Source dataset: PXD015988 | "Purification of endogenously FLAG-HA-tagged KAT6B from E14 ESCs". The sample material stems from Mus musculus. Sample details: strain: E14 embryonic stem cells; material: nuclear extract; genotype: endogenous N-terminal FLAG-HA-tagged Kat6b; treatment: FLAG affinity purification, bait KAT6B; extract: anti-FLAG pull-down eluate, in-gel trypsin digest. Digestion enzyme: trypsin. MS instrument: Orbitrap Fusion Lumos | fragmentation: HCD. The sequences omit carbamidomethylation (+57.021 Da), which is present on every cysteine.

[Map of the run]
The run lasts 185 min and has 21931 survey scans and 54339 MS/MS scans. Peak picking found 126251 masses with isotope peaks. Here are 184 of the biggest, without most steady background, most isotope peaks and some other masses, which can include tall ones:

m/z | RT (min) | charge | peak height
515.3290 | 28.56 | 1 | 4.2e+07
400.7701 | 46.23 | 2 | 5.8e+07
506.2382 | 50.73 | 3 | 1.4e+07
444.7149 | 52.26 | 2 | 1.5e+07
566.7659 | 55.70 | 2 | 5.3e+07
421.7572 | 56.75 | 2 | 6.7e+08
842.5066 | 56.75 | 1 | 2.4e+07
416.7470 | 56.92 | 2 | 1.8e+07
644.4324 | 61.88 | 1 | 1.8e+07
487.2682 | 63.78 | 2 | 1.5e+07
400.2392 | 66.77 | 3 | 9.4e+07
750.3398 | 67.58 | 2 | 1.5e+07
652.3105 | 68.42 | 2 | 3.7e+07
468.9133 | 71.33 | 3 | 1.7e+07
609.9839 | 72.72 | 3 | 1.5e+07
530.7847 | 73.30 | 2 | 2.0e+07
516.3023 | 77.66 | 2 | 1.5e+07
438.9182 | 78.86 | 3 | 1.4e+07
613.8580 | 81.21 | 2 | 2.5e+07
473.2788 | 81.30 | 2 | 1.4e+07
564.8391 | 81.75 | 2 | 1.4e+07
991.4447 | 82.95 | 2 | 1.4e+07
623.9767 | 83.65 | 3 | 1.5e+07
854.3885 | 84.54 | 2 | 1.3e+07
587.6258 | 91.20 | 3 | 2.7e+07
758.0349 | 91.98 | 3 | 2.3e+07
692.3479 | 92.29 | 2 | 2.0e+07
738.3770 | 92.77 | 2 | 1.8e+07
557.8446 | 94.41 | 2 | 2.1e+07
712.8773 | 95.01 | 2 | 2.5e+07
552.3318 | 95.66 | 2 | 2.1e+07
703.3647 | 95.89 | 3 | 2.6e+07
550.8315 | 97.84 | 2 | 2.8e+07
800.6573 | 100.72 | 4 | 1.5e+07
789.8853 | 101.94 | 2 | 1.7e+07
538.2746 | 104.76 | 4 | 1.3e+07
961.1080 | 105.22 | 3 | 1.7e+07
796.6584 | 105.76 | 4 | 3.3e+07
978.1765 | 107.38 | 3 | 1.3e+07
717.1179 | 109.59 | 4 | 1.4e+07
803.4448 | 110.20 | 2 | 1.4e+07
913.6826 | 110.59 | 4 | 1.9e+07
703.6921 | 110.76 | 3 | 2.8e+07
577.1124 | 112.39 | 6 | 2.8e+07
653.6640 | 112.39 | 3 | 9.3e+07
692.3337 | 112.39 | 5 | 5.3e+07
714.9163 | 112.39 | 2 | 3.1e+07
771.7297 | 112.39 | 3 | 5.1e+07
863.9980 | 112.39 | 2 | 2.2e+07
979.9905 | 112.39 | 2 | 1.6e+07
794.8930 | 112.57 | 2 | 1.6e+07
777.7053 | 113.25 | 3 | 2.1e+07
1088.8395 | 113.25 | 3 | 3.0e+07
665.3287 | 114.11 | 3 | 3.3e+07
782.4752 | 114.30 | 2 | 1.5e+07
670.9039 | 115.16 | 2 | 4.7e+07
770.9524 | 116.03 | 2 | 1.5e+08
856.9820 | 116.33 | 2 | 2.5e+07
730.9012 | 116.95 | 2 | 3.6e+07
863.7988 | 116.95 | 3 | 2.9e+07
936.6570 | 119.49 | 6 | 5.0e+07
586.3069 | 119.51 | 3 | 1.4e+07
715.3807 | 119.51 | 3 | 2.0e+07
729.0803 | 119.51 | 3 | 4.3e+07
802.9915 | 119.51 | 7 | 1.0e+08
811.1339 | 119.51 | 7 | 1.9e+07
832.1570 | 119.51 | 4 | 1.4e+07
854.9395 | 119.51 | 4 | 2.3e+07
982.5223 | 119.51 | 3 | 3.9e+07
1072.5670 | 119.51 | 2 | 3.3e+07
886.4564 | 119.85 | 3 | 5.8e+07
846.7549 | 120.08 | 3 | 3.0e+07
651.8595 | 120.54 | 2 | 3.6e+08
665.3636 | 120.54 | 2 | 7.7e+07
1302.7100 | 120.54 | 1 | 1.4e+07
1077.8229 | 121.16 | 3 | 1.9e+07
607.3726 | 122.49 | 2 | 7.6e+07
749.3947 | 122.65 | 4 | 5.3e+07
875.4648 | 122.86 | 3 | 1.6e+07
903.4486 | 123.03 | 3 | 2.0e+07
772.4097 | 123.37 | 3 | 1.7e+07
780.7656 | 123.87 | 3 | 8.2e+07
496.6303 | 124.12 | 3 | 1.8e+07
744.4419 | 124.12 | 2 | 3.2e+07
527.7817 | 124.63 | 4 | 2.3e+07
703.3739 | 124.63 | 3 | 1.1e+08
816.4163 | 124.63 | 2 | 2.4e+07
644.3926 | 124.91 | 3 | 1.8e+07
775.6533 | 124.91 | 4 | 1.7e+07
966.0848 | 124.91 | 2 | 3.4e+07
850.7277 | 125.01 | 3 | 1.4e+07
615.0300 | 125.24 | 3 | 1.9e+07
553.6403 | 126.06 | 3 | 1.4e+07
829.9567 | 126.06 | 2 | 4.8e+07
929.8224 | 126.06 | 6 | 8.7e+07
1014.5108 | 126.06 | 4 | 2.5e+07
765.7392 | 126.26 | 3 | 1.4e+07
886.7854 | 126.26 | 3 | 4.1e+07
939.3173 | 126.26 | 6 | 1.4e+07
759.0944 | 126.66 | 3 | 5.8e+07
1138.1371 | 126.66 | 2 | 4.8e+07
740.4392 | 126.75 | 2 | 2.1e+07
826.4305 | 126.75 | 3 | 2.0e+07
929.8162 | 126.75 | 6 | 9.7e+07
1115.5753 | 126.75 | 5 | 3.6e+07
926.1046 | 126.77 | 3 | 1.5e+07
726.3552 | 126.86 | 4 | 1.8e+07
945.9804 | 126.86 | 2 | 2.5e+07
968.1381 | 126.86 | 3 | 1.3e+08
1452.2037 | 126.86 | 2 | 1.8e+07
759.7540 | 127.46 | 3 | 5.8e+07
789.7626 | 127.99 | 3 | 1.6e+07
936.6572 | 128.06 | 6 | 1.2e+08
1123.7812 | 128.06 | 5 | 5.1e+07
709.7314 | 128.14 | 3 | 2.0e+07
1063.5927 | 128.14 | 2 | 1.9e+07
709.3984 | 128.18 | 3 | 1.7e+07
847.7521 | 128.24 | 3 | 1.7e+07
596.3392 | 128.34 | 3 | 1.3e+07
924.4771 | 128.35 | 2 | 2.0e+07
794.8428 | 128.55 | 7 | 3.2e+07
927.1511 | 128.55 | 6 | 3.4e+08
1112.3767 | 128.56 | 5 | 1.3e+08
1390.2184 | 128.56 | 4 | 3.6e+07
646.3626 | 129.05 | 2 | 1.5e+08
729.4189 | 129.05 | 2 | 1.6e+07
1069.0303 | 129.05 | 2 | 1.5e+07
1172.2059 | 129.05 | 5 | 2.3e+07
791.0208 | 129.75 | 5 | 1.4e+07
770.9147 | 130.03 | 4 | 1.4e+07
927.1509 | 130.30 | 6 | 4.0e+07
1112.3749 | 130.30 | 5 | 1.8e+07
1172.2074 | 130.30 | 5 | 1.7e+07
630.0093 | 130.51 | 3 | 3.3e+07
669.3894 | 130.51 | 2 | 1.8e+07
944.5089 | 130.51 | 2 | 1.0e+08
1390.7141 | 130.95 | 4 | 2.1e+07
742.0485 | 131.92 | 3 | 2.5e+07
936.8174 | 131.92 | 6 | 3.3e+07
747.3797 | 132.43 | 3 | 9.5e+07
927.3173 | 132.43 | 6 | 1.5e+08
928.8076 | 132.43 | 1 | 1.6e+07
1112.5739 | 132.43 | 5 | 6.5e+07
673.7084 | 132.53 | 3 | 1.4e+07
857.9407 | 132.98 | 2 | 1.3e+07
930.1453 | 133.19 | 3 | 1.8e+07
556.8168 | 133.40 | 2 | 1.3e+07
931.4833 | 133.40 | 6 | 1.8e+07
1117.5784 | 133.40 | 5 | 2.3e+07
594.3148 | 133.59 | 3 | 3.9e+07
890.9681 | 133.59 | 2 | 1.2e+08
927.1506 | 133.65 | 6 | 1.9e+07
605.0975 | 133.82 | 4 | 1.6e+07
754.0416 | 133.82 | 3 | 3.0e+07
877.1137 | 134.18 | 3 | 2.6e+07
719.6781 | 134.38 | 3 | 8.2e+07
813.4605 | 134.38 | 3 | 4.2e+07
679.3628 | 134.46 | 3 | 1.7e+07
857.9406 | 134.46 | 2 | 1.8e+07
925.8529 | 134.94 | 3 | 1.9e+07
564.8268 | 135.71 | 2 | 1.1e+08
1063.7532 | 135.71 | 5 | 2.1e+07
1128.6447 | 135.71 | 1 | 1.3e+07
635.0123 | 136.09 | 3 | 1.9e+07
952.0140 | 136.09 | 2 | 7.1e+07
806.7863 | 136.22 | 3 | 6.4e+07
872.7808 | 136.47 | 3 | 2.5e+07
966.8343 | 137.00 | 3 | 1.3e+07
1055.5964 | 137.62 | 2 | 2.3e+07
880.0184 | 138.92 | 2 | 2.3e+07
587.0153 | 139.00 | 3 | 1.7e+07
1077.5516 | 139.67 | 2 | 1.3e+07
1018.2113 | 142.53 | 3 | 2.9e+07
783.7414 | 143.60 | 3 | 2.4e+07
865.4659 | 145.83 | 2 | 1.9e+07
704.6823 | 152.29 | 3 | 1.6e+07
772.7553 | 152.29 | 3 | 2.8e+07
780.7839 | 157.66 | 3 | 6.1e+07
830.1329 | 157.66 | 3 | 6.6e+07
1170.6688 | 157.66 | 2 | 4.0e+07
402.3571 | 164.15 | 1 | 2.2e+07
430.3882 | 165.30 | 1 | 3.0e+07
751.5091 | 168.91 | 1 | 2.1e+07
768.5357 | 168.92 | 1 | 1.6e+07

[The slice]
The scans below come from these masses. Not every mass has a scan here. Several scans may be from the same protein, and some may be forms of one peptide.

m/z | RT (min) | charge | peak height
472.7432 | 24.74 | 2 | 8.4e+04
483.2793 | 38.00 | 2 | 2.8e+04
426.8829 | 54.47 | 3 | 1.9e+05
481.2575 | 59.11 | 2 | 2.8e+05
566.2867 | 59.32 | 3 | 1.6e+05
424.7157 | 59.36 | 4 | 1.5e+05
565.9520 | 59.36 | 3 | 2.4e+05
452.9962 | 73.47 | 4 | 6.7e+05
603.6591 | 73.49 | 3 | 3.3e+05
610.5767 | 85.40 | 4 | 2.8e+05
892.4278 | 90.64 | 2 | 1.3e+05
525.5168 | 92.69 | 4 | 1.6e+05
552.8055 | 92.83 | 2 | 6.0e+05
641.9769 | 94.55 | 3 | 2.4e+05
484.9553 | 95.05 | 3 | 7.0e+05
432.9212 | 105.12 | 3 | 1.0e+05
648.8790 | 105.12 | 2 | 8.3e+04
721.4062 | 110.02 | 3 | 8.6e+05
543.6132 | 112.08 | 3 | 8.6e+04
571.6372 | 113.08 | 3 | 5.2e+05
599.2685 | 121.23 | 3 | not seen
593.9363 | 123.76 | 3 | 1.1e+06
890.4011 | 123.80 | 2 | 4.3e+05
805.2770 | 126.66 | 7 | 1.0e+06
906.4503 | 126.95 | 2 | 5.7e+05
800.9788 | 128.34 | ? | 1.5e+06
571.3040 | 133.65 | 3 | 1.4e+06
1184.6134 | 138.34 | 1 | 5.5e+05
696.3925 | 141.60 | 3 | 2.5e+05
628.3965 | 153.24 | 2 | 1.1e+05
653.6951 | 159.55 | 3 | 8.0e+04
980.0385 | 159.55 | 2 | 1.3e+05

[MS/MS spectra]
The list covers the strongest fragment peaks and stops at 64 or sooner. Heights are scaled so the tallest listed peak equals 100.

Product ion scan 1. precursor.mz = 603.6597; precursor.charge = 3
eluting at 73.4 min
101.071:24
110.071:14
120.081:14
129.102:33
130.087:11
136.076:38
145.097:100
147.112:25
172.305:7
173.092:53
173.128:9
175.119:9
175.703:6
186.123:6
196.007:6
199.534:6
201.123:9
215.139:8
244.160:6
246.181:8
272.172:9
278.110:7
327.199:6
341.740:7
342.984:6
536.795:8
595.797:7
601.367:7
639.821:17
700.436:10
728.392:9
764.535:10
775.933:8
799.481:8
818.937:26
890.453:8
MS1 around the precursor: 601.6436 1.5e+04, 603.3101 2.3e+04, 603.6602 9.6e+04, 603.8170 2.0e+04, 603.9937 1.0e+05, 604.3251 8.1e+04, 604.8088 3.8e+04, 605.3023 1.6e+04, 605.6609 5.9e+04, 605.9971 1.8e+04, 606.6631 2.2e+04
Putative IDs:
* TASDLTHFHVVGANIVK | 90%
From: Nucleolar pre-ribosomal-associated protein 1 (Urb1, Q571H0)
Assigned peaks: {"H immonium": 110.07, "F immonium": 120.08, "y1-H2O": 129.10, "y1-NH3": 130.09, "a2": 145.10, "y1": 147.11, "b2": 173.09, "int. LT": 215.14, "y2": 246.18, "b11-H2O^2": 595.80, "y6": 601.37, "y7": 700.44, "y15^2": 818.94}

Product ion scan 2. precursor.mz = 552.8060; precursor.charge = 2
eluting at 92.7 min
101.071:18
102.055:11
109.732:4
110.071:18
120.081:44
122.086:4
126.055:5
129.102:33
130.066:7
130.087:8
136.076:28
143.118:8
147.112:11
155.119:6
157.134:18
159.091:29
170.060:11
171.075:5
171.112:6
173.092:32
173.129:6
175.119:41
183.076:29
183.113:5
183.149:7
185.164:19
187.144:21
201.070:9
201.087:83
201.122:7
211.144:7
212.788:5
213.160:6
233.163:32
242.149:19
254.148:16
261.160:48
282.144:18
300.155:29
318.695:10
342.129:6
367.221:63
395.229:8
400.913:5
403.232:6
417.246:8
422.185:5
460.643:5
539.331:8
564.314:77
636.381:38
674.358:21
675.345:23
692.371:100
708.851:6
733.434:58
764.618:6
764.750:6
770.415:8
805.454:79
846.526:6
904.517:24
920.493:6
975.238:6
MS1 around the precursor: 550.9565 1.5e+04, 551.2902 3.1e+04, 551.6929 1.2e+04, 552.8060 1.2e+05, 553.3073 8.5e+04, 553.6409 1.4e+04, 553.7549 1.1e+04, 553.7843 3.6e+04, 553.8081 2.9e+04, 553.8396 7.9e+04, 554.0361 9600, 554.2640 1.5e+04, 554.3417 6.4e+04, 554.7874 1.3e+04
Putative IDs:
* EAVIQFLER | 99%
From: Nucleolar pre-ribosomal-associated protein 1 (Urb1, Q571H0)
Assigned peaks: {"Q immonium": 101.07, "a1": 102.06, "F immonium": 120.08, "int. AV-CO": 143.12, "int. AV": 171.11, "a2": 173.09, "y1": 175.12, "b2-H2O": 183.08, "int. VI-CO": 185.16, "b2": 201.09, "int. VI": 213.16, "int. FL-CO": 233.16, "int. IQ": 242.15, "int. FL": 261.16, "b3-H2O": 282.14, "b3": 300.16, "b4-H2O": 395.23, "y6^2": 403.23, "y3": 417.25, "y4": 564.31, "y5-H2O": 674.36, "y5-NH3": 675.35, "y5": 692.37, "y6": 805.45, "y7": 904.52}

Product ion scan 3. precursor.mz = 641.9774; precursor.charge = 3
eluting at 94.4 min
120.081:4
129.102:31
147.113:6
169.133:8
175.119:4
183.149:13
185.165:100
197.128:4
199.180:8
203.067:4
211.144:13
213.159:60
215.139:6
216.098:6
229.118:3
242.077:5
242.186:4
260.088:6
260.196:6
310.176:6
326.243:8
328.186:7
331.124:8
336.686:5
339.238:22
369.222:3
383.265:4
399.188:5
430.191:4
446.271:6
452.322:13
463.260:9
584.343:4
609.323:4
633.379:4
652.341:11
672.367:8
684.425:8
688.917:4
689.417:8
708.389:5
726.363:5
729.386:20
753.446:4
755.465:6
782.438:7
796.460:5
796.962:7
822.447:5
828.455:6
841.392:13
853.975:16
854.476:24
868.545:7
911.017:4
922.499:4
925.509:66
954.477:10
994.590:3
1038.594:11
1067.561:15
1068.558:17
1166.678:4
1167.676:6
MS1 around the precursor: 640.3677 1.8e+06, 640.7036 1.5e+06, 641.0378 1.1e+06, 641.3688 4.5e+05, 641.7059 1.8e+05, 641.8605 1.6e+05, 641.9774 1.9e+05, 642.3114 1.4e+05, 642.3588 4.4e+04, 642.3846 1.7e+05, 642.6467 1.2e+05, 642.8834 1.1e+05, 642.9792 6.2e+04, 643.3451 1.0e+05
Putative IDs:
* KLPQEDMCDVVEGYIK | 90%
From: Nucleolar pre-ribosomal-associated protein 1 (Urb1, Q571H0)
Assigned peaks: {"y1-H2O": 129.10, "y1": 147.11, "b2": 242.19, "y2": 260.20, "b3": 339.24, "y5": 609.32, "y6": 708.39}

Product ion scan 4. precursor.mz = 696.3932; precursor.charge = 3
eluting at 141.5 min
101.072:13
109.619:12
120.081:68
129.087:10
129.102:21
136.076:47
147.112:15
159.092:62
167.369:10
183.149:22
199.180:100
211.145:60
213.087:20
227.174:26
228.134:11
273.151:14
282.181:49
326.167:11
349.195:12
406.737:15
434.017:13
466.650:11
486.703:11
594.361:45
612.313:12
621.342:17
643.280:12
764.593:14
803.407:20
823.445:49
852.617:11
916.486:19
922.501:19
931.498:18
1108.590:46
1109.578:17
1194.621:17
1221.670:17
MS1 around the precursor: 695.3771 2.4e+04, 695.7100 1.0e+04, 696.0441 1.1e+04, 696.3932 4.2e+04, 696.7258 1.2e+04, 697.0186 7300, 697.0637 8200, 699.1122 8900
Putative IDs:
* ILPDLNTVIWVWQSFKK | 90%
From: Nucleolar pre-ribosomal-associated protein 1 (Urb1, Q571H0)
Assigned peaks: {"Q immonium": 101.07, "F immonium": 120.08, "y1-H2O": 129.10, "y1": 147.11, "W immonium": 159.09, "int. LP-CO": 183.15, "a2": 199.18, "int. LP": 211.15, "int. PD": 213.09, "b2": 227.17, "int. LN": 228.13, "y6": 823.45, "y7": 922.50, "y8": 1108.59, "y9": 1221.67}

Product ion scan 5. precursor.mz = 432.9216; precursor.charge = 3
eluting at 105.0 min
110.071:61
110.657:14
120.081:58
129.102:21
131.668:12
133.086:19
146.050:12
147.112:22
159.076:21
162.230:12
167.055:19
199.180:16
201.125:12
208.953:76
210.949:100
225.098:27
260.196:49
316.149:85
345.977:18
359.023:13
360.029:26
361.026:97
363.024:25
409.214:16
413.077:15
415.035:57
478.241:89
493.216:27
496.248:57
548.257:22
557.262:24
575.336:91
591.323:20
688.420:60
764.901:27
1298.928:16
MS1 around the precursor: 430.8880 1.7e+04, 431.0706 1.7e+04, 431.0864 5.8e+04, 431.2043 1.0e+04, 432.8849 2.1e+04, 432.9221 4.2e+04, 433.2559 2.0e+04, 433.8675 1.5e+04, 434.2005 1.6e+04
Putative IDs:
* HSALSLISDILK | 99%
From: Nucleolar pre-ribosomal-associated protein 1 (Urb1, Q571H0)
Assigned peaks: {"H immonium": 110.07, "y1-H2O": 129.10, "y1": 147.11, "b2": 225.10, "y2": 260.20, "int. ISD": 316.15, "b4": 409.21, "b5-H2O": 478.24, "b5": 496.25, "y5": 575.34, "b6-H2O": 591.32, "y6": 688.42}

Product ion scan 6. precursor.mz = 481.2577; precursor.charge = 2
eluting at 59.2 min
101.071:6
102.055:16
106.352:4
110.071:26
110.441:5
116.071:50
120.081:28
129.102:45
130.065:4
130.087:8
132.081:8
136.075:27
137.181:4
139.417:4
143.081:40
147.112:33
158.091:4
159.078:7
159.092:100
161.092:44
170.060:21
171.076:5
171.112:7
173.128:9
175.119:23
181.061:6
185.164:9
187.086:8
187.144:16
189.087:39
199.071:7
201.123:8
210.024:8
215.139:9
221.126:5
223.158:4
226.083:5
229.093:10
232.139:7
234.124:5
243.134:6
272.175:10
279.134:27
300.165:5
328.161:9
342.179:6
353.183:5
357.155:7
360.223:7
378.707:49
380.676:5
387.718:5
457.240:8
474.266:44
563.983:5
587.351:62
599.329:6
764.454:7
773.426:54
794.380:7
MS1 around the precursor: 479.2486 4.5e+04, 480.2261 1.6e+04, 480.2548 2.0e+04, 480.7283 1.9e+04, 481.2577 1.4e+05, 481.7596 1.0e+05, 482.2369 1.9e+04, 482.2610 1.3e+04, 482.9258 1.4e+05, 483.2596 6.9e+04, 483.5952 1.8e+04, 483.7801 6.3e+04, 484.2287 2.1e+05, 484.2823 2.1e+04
Putative IDs:
* STWLNNVK | 99%
From: Nucleolar pre-ribosomal-associated protein 1 (Urb1, Q571H0)
Assigned peaks: {"y1-H2O": 129.10, "y1-NH3": 130.09, "y1": 147.11, "W immonium": 159.09, "a2": 161.09, "b2-H2O": 171.08, "b2": 189.09, "int. NN": 229.09, "int. NNV": 328.16, "int. LNN": 342.18, "b3-H2O": 357.16, "y3": 360.22, "y6-NH3^2": 378.71, "y4-NH3": 457.24, "y4": 474.27, "y5": 587.35, "y6": 773.43}

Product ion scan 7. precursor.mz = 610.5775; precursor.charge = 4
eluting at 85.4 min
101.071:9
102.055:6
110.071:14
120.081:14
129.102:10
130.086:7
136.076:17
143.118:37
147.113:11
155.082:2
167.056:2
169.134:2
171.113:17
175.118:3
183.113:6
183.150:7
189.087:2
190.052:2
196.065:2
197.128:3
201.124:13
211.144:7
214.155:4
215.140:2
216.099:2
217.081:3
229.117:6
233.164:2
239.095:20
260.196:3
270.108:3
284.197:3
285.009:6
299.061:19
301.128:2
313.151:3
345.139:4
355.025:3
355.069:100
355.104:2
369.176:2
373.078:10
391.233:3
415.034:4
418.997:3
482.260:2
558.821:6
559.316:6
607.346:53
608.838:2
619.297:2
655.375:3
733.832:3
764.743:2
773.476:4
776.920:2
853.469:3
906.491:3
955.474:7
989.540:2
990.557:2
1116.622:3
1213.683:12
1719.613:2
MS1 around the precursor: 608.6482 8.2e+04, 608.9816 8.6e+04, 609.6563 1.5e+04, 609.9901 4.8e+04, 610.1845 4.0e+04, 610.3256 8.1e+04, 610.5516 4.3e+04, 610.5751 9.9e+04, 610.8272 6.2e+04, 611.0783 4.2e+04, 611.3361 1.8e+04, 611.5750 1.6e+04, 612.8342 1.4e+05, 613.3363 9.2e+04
Putative IDs:
* GIISEQGPSQEVPPILQHHMLK selected as M+1 | 90%
From: Nucleolar pre-ribosomal-associated protein 1 (Urb1, Q571H0)
Assigned peaks: {"Q immonium": 101.07, "E immonium": 102.06, "H immonium": 110.07, "y1-H2O": 129.10, "y1-NH3": 130.09, "a2": 143.12, "y1": 147.11, "b2": 171.11, "y2": 260.20, "b3": 284.20, "int. PSQ": 313.15, "int. SEQ": 345.14, "y3": 391.23, "b5-H2O": 482.26, "y9^2": 558.82, "y10^2": 607.35, "y13-NH3^2": 776.92, "y7": 906.49, "y9": 1116.62, "y10": 1213.68}

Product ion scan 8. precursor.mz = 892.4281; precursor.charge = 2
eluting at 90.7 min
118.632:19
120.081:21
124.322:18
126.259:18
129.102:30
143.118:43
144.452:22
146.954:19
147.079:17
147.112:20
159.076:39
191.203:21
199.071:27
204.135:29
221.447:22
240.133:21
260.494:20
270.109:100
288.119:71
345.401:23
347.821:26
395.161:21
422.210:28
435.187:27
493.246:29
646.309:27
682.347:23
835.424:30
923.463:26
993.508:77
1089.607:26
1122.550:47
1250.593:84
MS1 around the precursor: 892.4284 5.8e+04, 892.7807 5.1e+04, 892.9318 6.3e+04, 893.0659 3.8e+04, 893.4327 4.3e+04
Putative IDs:
* ASEFVQEASTLQASMGK | 99%
From: Nucleolar pre-ribosomal-associated protein 1 (Urb1, Q571H0)
Assigned peaks: {"F immonium": 120.08, "y1-H2O": 129.10, "y1": 147.11, "b2": 159.08, "y2": 204.14, "b3-H2O": 270.11, "b3": 288.12, "y4": 422.21, "b4": 435.19, "y5": 493.25, "y8": 835.42, "y10": 993.51, "y11": 1122.55, "y12": 1250.59}

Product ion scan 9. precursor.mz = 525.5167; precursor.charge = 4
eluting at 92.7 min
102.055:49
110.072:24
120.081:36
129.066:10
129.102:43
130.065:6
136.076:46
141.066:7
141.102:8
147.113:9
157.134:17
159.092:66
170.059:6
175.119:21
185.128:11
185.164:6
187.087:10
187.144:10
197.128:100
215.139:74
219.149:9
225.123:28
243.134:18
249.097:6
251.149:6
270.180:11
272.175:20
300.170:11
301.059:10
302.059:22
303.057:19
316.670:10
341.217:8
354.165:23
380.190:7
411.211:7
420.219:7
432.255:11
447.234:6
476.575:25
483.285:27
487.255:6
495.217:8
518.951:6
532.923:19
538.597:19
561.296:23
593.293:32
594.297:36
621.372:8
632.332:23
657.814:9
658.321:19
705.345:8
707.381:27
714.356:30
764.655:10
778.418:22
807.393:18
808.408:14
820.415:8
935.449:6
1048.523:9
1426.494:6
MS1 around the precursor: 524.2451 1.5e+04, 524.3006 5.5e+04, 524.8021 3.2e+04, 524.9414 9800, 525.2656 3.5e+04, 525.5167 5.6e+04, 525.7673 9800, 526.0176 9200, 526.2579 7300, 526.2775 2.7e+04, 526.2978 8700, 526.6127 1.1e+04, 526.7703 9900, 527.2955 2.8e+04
Putative IDs:
* ELELWLEHLDSTAEERK selected as M+1 | 99%
From: Nucleolar pre-ribosomal-associated protein 1 (Urb1, Q571H0)
Assigned peaks: {"a1": 102.06, "H immonium": 110.07, "y1-H2O": 129.10, "y1": 147.11, "W immonium": 159.09, "a2": 215.14, "b2-H2O": 225.12, "b2": 243.13, "int. HL": 251.15, "int. LW-CO": 272.18, "int. LW": 300.17, "y5^2": 316.67, "b3-H2O": 354.17, "int. LEH": 380.19, "y3": 432.26, "y12^3": 476.58, "int. EHLD": 495.22, "y13^3": 538.60, "y4": 561.30, "y10^2": 593.29, "y5": 632.33, "y11^2": 657.81, "y11^2 M+1": 658.32, "y12-H2O^2": 705.35, "y12^2": 714.36, "y13^2": 807.39, "y7": 820.42, "y8": 935.45, "y9": 1048.52}

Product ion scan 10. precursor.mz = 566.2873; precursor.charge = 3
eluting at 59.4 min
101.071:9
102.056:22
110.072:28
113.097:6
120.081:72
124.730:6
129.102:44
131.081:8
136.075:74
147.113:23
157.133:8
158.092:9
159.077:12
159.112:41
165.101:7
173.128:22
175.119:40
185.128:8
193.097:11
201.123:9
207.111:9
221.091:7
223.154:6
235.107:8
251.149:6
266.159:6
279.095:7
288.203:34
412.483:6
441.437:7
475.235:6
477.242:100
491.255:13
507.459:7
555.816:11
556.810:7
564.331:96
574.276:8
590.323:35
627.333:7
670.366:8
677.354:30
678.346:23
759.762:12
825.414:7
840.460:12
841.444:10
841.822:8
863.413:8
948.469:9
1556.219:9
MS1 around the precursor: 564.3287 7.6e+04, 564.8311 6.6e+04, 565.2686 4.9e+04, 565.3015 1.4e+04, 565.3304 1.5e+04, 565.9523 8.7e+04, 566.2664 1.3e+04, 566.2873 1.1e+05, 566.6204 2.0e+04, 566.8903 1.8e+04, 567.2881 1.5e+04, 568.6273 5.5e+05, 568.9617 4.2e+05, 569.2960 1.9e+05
Putative IDs:
* KHGISFYDASLGTSGR selected as M+1 | 99%
From: Nucleolar pre-ribosomal-associated protein 1 (Urb1, Q571H0)
Assigned peaks: {"H immonium": 110.07, "F immonium": 120.08, "int. AS-CO": 131.08, "Y immonium": 136.08, "y1-NH3": 158.09, "int. AS": 159.08, "int. IS-CO": 173.13, "y1": 175.12, "int. IS": 201.12, "int. SF-CO": 207.11, "int. SF": 235.11, "b2": 266.16, "int. YD": 279.10, "y5": 477.24, "y6": 590.32, "b6": 670.37, "y7": 677.35, "y9": 863.41, "b8": 948.47}

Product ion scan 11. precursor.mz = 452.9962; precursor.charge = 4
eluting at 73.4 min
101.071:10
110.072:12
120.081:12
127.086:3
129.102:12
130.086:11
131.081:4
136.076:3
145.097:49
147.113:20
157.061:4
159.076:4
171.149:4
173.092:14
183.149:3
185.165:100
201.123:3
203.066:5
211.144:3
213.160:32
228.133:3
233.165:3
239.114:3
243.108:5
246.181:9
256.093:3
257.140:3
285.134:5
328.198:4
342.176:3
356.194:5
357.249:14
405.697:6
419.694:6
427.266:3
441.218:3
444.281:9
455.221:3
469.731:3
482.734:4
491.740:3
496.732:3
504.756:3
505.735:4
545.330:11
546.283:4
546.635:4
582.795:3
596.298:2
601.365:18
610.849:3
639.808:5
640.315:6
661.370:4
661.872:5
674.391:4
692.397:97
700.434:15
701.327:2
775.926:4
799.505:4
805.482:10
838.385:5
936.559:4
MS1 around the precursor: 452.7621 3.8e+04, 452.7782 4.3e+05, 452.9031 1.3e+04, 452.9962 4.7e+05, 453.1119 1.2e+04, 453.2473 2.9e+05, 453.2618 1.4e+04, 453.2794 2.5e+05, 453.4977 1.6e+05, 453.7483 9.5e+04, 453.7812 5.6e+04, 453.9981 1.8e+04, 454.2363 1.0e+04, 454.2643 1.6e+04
Same neutral mass as scan 1, at another charge and at about the same time. Shared peaks include that scan's b2, y1, y2, y6 and y7.
Putative IDs:
* TASDLTHFHVVGANIVK | 99%
From: Nucleolar pre-ribosomal-associated protein 1 (Urb1, Q571H0)
Assigned peaks: {"H immonium": 110.07, "F immonium": 120.08, "y1-H2O": 129.10, "y1-NH3": 130.09, "a2": 145.10, "y1": 147.11, "b2": 173.09, "int. VGA": 228.13, "int. GAN": 243.11, "y2": 246.18, "int. VGAN": 342.18, "int. GANI": 356.19, "b9-H2O^2": 496.73, "b9^2": 505.74, "y6": 601.37, "y11^2": 610.85, "y12^2": 661.37, "y12^2 M+1": 661.87, "y7": 700.43, "y8": 799.51, "y9": 936.56}
Probably mixed in: VIFTSPIK (2+, m/z 452.78): b2 213.16, y3 357.25, y4 444.28, y5 545.33, y6 692.40, y7 805.48

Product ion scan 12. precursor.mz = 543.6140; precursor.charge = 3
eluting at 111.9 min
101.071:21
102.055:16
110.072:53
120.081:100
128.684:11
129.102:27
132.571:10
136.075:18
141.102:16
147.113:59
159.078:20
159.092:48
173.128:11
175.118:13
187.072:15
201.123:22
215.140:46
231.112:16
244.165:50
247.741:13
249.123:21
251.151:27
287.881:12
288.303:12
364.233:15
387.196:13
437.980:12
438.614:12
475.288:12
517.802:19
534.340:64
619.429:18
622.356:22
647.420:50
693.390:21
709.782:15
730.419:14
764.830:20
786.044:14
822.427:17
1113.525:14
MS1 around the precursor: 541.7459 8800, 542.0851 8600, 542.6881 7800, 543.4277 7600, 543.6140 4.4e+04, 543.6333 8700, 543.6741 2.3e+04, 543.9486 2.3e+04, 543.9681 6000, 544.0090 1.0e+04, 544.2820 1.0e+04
Putative IDs:
* DAQGPGPALEAFVSAAK | 90%
From: Nucleolar pre-ribosomal-associated protein 1 (Urb1, Q571H0)
Assigned peaks: {"Q immonium": 101.07, "E immonium": 102.06, "F immonium": 120.08, "y1-H2O": 129.10, "y1": 147.11, "a2": 159.08, "b2": 187.07, "y2-NH3": 201.12, "y5": 475.29, "y6": 622.36, "y7": 693.39, "y8": 822.43}

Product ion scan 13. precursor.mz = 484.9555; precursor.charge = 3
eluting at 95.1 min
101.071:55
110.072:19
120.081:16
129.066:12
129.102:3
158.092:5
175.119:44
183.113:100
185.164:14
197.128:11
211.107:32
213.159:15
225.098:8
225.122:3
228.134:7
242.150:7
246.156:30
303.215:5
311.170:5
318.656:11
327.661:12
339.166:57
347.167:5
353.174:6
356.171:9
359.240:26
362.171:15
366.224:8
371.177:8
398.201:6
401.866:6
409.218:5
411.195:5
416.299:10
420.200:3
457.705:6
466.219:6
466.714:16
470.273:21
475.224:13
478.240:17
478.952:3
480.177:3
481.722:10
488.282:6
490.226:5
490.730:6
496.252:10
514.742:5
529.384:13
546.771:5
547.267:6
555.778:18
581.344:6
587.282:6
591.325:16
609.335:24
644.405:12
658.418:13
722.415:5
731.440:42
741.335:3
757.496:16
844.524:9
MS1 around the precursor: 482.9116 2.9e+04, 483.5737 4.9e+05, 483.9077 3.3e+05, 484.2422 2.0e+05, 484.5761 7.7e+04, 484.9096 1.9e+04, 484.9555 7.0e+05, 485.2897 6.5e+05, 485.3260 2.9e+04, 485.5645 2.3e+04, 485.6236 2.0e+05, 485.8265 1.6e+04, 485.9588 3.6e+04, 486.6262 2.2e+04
Relative to scan 5, this peptide measures about 156.10 Da heavier. Recurring here: that scan's b2, b4 and b5. Shifted by that mass: that scan's y1 to 303.22 (y2 here), y2 to 416.30 (y3 here), y5 to 731.44 (y6 here), y6 to 844.52 (y7 here).
Putative IDs:
* HSALSLISDILKR | 99%
From: Nucleolar pre-ribosomal-associated protein 1 (Urb1, Q571H0)
Assigned peaks: {"H immonium": 110.07, "y1-NH3": 158.09, "y1": 175.12, "b2": 225.10, "y2": 303.22, "y6^2": 366.22, "b4": 409.22, "y3": 416.30, "b5-H2O": 478.24, "p-H2O^3": 478.95, "b5": 496.25, "y4": 529.38, "a6": 581.34, "b6-H2O": 591.33, "b6": 609.34, "y5": 644.41, "b7": 722.42, "y6": 731.44, "y7": 844.52}

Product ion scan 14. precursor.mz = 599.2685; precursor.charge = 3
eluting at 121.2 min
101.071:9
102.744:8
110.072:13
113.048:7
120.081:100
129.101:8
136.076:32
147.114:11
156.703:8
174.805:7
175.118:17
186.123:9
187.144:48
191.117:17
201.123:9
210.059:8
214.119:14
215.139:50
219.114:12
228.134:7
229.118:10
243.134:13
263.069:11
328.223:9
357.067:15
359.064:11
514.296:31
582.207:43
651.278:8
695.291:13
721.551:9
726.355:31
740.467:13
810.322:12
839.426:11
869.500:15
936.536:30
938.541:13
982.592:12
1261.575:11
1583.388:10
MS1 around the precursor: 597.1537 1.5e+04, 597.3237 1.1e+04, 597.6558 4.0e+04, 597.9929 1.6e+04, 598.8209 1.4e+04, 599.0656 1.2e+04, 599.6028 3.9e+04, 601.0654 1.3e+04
Putative IDs:
* DLVHNFLM[Oxidation]DLCCSR | 99%
From: Nucleolar pre-ribosomal-associated protein 1 (Urb1, Q571H0)
Assigned peaks: {"H immonium": 110.07, "F immonium": 120.08, "y1": 175.12, "a2": 201.12, "b2": 229.12, "y4": 582.21, "y5": 695.29, "b6": 726.36, "y6": 810.32, "b7": 839.43}

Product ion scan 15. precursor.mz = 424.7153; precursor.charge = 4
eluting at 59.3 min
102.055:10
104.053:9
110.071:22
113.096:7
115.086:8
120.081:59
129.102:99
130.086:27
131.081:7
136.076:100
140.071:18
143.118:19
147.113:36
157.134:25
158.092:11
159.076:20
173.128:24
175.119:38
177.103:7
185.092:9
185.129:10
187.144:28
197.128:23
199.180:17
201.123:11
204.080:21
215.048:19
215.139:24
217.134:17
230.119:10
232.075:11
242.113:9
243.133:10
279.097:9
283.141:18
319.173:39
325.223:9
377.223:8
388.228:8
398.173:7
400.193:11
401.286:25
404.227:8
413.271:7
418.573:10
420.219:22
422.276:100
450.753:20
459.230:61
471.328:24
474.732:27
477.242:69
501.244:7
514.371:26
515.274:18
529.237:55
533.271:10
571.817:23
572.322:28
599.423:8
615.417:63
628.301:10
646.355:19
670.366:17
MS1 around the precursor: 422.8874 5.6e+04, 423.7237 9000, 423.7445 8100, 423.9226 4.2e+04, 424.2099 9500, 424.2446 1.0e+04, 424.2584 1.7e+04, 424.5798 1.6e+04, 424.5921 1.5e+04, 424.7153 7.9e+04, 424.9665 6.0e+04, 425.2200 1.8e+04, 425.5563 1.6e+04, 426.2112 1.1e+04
Putative IDs:
* KHGISFYDASLGTSGR | 90%
From: Nucleolar pre-ribosomal-associated protein 1 (Urb1, Q571H0)
Assigned peaks: {"H immonium": 110.07, "F immonium": 120.08, "Y immonium": 136.08, "y1-NH3": 158.09, "y1": 175.12, "y5-H2O^2": 230.12, "y3": 319.17, "int. SFY": 398.17, "y4": 420.22, "y5-H2O": 459.23, "b8^2": 474.73, "y5": 477.24, "b9-H2O^2": 501.24, "b6": 670.37}

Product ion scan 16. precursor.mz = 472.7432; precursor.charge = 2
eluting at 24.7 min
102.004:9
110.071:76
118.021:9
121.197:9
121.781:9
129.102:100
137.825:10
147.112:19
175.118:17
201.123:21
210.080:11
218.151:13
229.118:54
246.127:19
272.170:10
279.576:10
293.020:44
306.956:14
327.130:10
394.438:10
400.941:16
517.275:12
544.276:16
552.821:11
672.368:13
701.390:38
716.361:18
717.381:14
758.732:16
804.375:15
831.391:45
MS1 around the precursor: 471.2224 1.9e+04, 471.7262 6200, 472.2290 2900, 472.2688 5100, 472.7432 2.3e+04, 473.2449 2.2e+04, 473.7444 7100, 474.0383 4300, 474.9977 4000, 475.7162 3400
Putative IDs:
* LDAQNQQK | 80%
From: Nucleolar pre-ribosomal-associated protein 1 (Urb1, Q571H0), if the peptide is right
Assigned peaks: {"y1-H2O": 129.10, "y1": 147.11, "a2": 201.12, "b2": 229.12, "y4": 517.28, "y6": 716.36, "y7": 831.39}

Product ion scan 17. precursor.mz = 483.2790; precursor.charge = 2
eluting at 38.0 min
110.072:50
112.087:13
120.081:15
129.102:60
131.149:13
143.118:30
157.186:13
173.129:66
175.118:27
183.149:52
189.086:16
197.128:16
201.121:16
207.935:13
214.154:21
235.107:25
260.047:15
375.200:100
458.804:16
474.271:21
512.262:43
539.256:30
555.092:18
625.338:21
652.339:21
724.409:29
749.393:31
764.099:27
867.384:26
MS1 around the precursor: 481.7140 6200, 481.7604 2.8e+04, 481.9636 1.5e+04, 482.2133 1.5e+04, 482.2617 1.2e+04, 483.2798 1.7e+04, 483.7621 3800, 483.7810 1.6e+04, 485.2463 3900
Putative IDs:
* QLVIHAER | 99%
From: Nucleolar pre-ribosomal-associated protein 1 (Urb1, Q571H0)
Assigned peaks: {"H immonium": 110.07, "R-NH3 immonium": 112.09, "y1": 175.12, "a2": 214.15, "y3": 375.20, "p-H2O^2": 474.27, "y4": 512.26, "y5": 625.34, "y6": 724.41}

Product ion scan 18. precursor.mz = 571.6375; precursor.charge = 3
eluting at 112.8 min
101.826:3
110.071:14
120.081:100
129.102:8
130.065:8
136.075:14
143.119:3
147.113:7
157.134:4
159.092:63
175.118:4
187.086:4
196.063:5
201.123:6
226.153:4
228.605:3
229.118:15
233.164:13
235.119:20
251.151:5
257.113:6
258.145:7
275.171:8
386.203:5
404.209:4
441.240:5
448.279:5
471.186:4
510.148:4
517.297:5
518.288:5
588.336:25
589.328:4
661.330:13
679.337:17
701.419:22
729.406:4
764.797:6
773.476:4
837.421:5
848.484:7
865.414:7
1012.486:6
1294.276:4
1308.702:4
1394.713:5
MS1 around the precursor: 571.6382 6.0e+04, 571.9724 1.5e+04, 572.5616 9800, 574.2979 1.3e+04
Putative IDs:
* HPTLETWFLALEQK | 99%
From: Nucleolar pre-ribosomal-associated protein 1 (Urb1, Q571H0)
Assigned peaks: {"H immonium": 110.07, "F immonium": 120.08, "y1-H2O": 129.10, "y1": 147.11, "W immonium": 159.09, "b2": 235.12, "y2-NH3": 258.15, "y2": 275.17, "y3-H2O": 386.20, "y3": 404.21, "y4": 517.30, "y5": 588.34, "b6-H2O": 661.33, "b6": 679.34, "y6": 701.42, "a7": 837.42, "y7": 848.48, "b7": 865.41, "b8": 1012.49}

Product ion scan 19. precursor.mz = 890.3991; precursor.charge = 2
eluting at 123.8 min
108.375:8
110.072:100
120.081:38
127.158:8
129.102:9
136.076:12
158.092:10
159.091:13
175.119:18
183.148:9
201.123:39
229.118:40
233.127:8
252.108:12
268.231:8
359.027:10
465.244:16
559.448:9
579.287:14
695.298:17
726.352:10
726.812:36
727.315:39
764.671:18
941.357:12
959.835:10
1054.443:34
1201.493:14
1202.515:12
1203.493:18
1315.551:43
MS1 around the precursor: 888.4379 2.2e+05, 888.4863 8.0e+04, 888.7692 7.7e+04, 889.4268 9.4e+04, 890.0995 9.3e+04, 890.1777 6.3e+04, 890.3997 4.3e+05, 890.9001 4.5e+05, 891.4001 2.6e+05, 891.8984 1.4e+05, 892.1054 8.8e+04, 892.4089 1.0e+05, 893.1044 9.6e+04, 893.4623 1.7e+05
Compared with scan 14, this peptide measures about 16.00 Da lighter. The peaks in common include scan 14's b2, b6, y1 and y5.
Putative IDs:
* DLVHNFLMDLCCSR | 99%
From: Nucleolar pre-ribosomal-associated protein 1 (Urb1, Q571H0)
Assigned peaks: {"H immonium": 110.07, "F immonium": 120.08, "y1-NH3": 158.09, "y1": 175.12, "a2": 201.12, "b2": 229.12, "int. HN": 252.11, "b4": 465.24, "b5": 579.29, "y5": 695.30, "b6": 726.35, "y11^2": 726.81, "y11^2 M+1": 727.32, "y7": 941.36, "y8": 1054.44, "y9": 1201.49, "y10": 1315.55}

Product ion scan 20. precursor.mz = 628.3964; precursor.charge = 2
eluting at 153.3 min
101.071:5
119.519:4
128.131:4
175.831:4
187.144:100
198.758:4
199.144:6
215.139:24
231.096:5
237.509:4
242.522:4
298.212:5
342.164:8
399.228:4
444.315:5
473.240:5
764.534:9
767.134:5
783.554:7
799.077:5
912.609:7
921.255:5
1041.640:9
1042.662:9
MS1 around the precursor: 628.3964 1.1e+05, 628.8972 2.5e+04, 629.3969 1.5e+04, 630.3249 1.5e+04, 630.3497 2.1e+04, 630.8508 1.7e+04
Putative IDs:
* TIEELLLAILK | 90%
From: Nucleolar pre-ribosomal-associated protein 1 (Urb1, Q571H0)
Assigned peaks: {"a2": 187.14, "b2": 215.14, "int. LLA": 298.21, "y4": 444.32, "y8": 912.61, "y9": 1041.64}

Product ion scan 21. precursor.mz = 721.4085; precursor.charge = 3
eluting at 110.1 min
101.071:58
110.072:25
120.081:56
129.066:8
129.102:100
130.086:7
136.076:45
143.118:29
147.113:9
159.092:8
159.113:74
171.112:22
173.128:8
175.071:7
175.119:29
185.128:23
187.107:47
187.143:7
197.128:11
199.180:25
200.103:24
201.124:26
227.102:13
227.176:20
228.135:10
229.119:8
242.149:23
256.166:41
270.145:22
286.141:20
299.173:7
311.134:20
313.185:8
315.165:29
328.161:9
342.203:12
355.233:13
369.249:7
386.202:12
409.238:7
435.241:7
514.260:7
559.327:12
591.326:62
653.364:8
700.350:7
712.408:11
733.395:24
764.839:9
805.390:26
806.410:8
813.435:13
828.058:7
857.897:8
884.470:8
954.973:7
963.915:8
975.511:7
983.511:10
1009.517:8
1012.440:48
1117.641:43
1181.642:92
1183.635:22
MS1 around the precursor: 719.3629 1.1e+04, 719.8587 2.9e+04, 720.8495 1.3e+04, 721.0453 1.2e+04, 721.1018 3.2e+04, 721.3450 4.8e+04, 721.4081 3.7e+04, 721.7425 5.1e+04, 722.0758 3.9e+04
Putative IDs:
* SVQAQLLAAVPSLALQHM[Oxidation]LR | 99%
From: Nucleolar pre-ribosomal-associated protein 1 (Urb1, Q571H0)
Assigned peaks: {"Q immonium": 101.07, "H immonium": 110.07, "a2": 159.11, "y1": 175.12, "b2": 187.11, "int. AAV": 242.15, "int. LAA": 256.17, "int. VQA": 299.17, "int. AQL": 313.19, "b3": 315.17, "int. QAQ": 328.16, "int. QLL": 355.23, "int. LLAA": 369.25, "b4": 386.20, "y3": 435.24, "b5": 514.26, "y10-CH4SO^2": 559.33, "y10^2": 591.33, "y5": 700.35, "y6": 813.44, "y7": 884.47, "y10-CH4SO": 1117.64, "y10": 1181.64}

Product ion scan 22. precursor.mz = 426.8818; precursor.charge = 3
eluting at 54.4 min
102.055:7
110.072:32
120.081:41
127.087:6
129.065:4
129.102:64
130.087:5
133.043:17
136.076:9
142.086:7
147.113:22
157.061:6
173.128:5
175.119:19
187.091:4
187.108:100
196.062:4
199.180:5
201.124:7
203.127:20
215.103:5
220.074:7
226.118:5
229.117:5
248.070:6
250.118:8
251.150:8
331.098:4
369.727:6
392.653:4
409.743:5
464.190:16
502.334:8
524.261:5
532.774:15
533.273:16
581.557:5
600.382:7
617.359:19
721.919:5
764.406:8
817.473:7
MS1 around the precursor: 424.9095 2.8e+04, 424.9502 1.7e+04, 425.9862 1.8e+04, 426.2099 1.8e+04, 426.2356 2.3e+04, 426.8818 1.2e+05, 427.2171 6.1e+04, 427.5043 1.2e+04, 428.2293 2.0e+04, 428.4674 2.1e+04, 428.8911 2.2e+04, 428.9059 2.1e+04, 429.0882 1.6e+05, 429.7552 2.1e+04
Putative IDs:
* DVCSSLDLNKK | 99%
From: Nucleolar pre-ribosomal-associated protein 1 (Urb1, Q571H0)
Assigned peaks: {"y1-H2O": 129.10, "y1-NH3": 130.09, "C(cam) immonium": 133.04, "y1": 147.11, "a2": 187.11, "b2": 215.10, "y4": 502.33, "y9-NH3^2": 524.26, "y9^2": 532.77, "y9^2 M+1": 533.27, "y5": 617.36, "y7": 817.47}

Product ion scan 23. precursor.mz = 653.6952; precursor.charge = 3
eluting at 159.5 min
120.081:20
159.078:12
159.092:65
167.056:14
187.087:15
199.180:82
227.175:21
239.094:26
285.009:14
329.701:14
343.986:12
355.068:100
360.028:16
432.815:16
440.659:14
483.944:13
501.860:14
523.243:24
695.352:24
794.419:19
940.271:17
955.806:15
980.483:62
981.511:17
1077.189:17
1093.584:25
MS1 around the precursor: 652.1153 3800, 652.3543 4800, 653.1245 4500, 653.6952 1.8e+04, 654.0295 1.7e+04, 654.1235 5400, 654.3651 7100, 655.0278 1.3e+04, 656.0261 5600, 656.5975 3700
Compared with scan 4, this peptide measures about 128.09 Da lighter. Shared peaks include scan 4's b2. Moved by the same mass: that scan's y6 to 695.35 (y5 here), y7 to 794.42 (y6 here), y8 to 980.48 (y7 here), y9 to 1093.58 (y8 here).
Putative IDs:
* ILPDLNTVIWVWQSFK | 90%
From: Nucleolar pre-ribosomal-associated protein 1 (Urb1, Q571H0)
Assigned peaks: {"F immonium": 120.08, "W immonium": 159.09, "a2": 199.18, "b2": 227.18, "y5": 695.35, "y6": 794.42, "y7": 980.48, "y8": 1093.58}

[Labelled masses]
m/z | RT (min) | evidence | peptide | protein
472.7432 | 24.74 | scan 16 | LDAQNQQK (uncertain) | Urb1, if the peptide is right
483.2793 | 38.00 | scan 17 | QLVIHAER | Urb1
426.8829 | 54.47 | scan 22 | DVCSSLDLNKK | Urb1
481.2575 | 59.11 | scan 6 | STWLNNVK | Urb1
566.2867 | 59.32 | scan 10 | KHGISFYDASLGTSGR selected as M+1 | Urb1
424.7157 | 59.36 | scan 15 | KHGISFYDASLGTSGR | Urb1
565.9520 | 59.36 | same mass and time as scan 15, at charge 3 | KHGISFYDASLGTSGR | Urb1
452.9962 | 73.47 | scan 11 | TASDLTHFHVVGANIVK | Urb1
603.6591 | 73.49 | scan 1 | TASDLTHFHVVGANIVK | Urb1
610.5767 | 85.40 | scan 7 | GIISEQGPSQEVPPILQHHMLK selected as M+1 | Urb1
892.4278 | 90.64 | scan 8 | ASEFVQEASTLQASMGK | Urb1
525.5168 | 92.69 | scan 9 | ELELWLEHLDSTAEERK selected as M+1 | Urb1
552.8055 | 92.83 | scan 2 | EAVIQFLER | Urb1
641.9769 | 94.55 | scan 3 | KLPQEDMCDVVEGYIK | Urb1
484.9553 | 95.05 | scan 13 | HSALSLISDILKR | Urb1
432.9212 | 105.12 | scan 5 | HSALSLISDILK | Urb1
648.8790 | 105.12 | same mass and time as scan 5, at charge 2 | HSALSLISDILK | Urb1
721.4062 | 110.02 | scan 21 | SVQAQLLAAVPSLALQHM[Oxidation]LR | Urb1
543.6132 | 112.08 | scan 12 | DAQGPGPALEAFVSAAK | Urb1
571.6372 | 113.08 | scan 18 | HPTLETWFLALEQK | Urb1
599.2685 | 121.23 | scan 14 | DLVHNFLM[Oxidation]DLCCSR | Urb1
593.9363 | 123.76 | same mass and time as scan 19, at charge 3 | DLVHNFLMDLCCSR | Urb1
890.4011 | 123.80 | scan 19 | DLVHNFLMDLCCSR | Urb1
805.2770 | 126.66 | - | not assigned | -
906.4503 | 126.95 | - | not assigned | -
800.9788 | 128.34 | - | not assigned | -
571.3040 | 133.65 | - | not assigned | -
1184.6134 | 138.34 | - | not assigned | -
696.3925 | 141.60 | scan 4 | ILPDLNTVIWVWQSFKK | Urb1
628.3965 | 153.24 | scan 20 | TIEELLLAILK | Urb1
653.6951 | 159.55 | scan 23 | ILPDLNTVIWVWQSFK | Urb1
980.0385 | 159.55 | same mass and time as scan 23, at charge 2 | ILPDLNTVIWVWQSFK | Urb1

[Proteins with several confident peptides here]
- Scans 1, 2, 3, 4, 5, 6, 7, 8, 9, 10, 11, 12, 13, 14, 15, 17, 18, 19, 20, 21, 22 and 23: 19 peptides of Nucleolar pre-ribosomal-associated protein 1 (Urb1, Q571H0). These scans cover residues 41-73, 109-125, 167-177, 305-334, 388-395, 453-465, 504-520, 586-607, 677-702, 718-734, 906-925, 962-969 and 1004-1028 of its 2274 residues. Scan 16 may belong here too.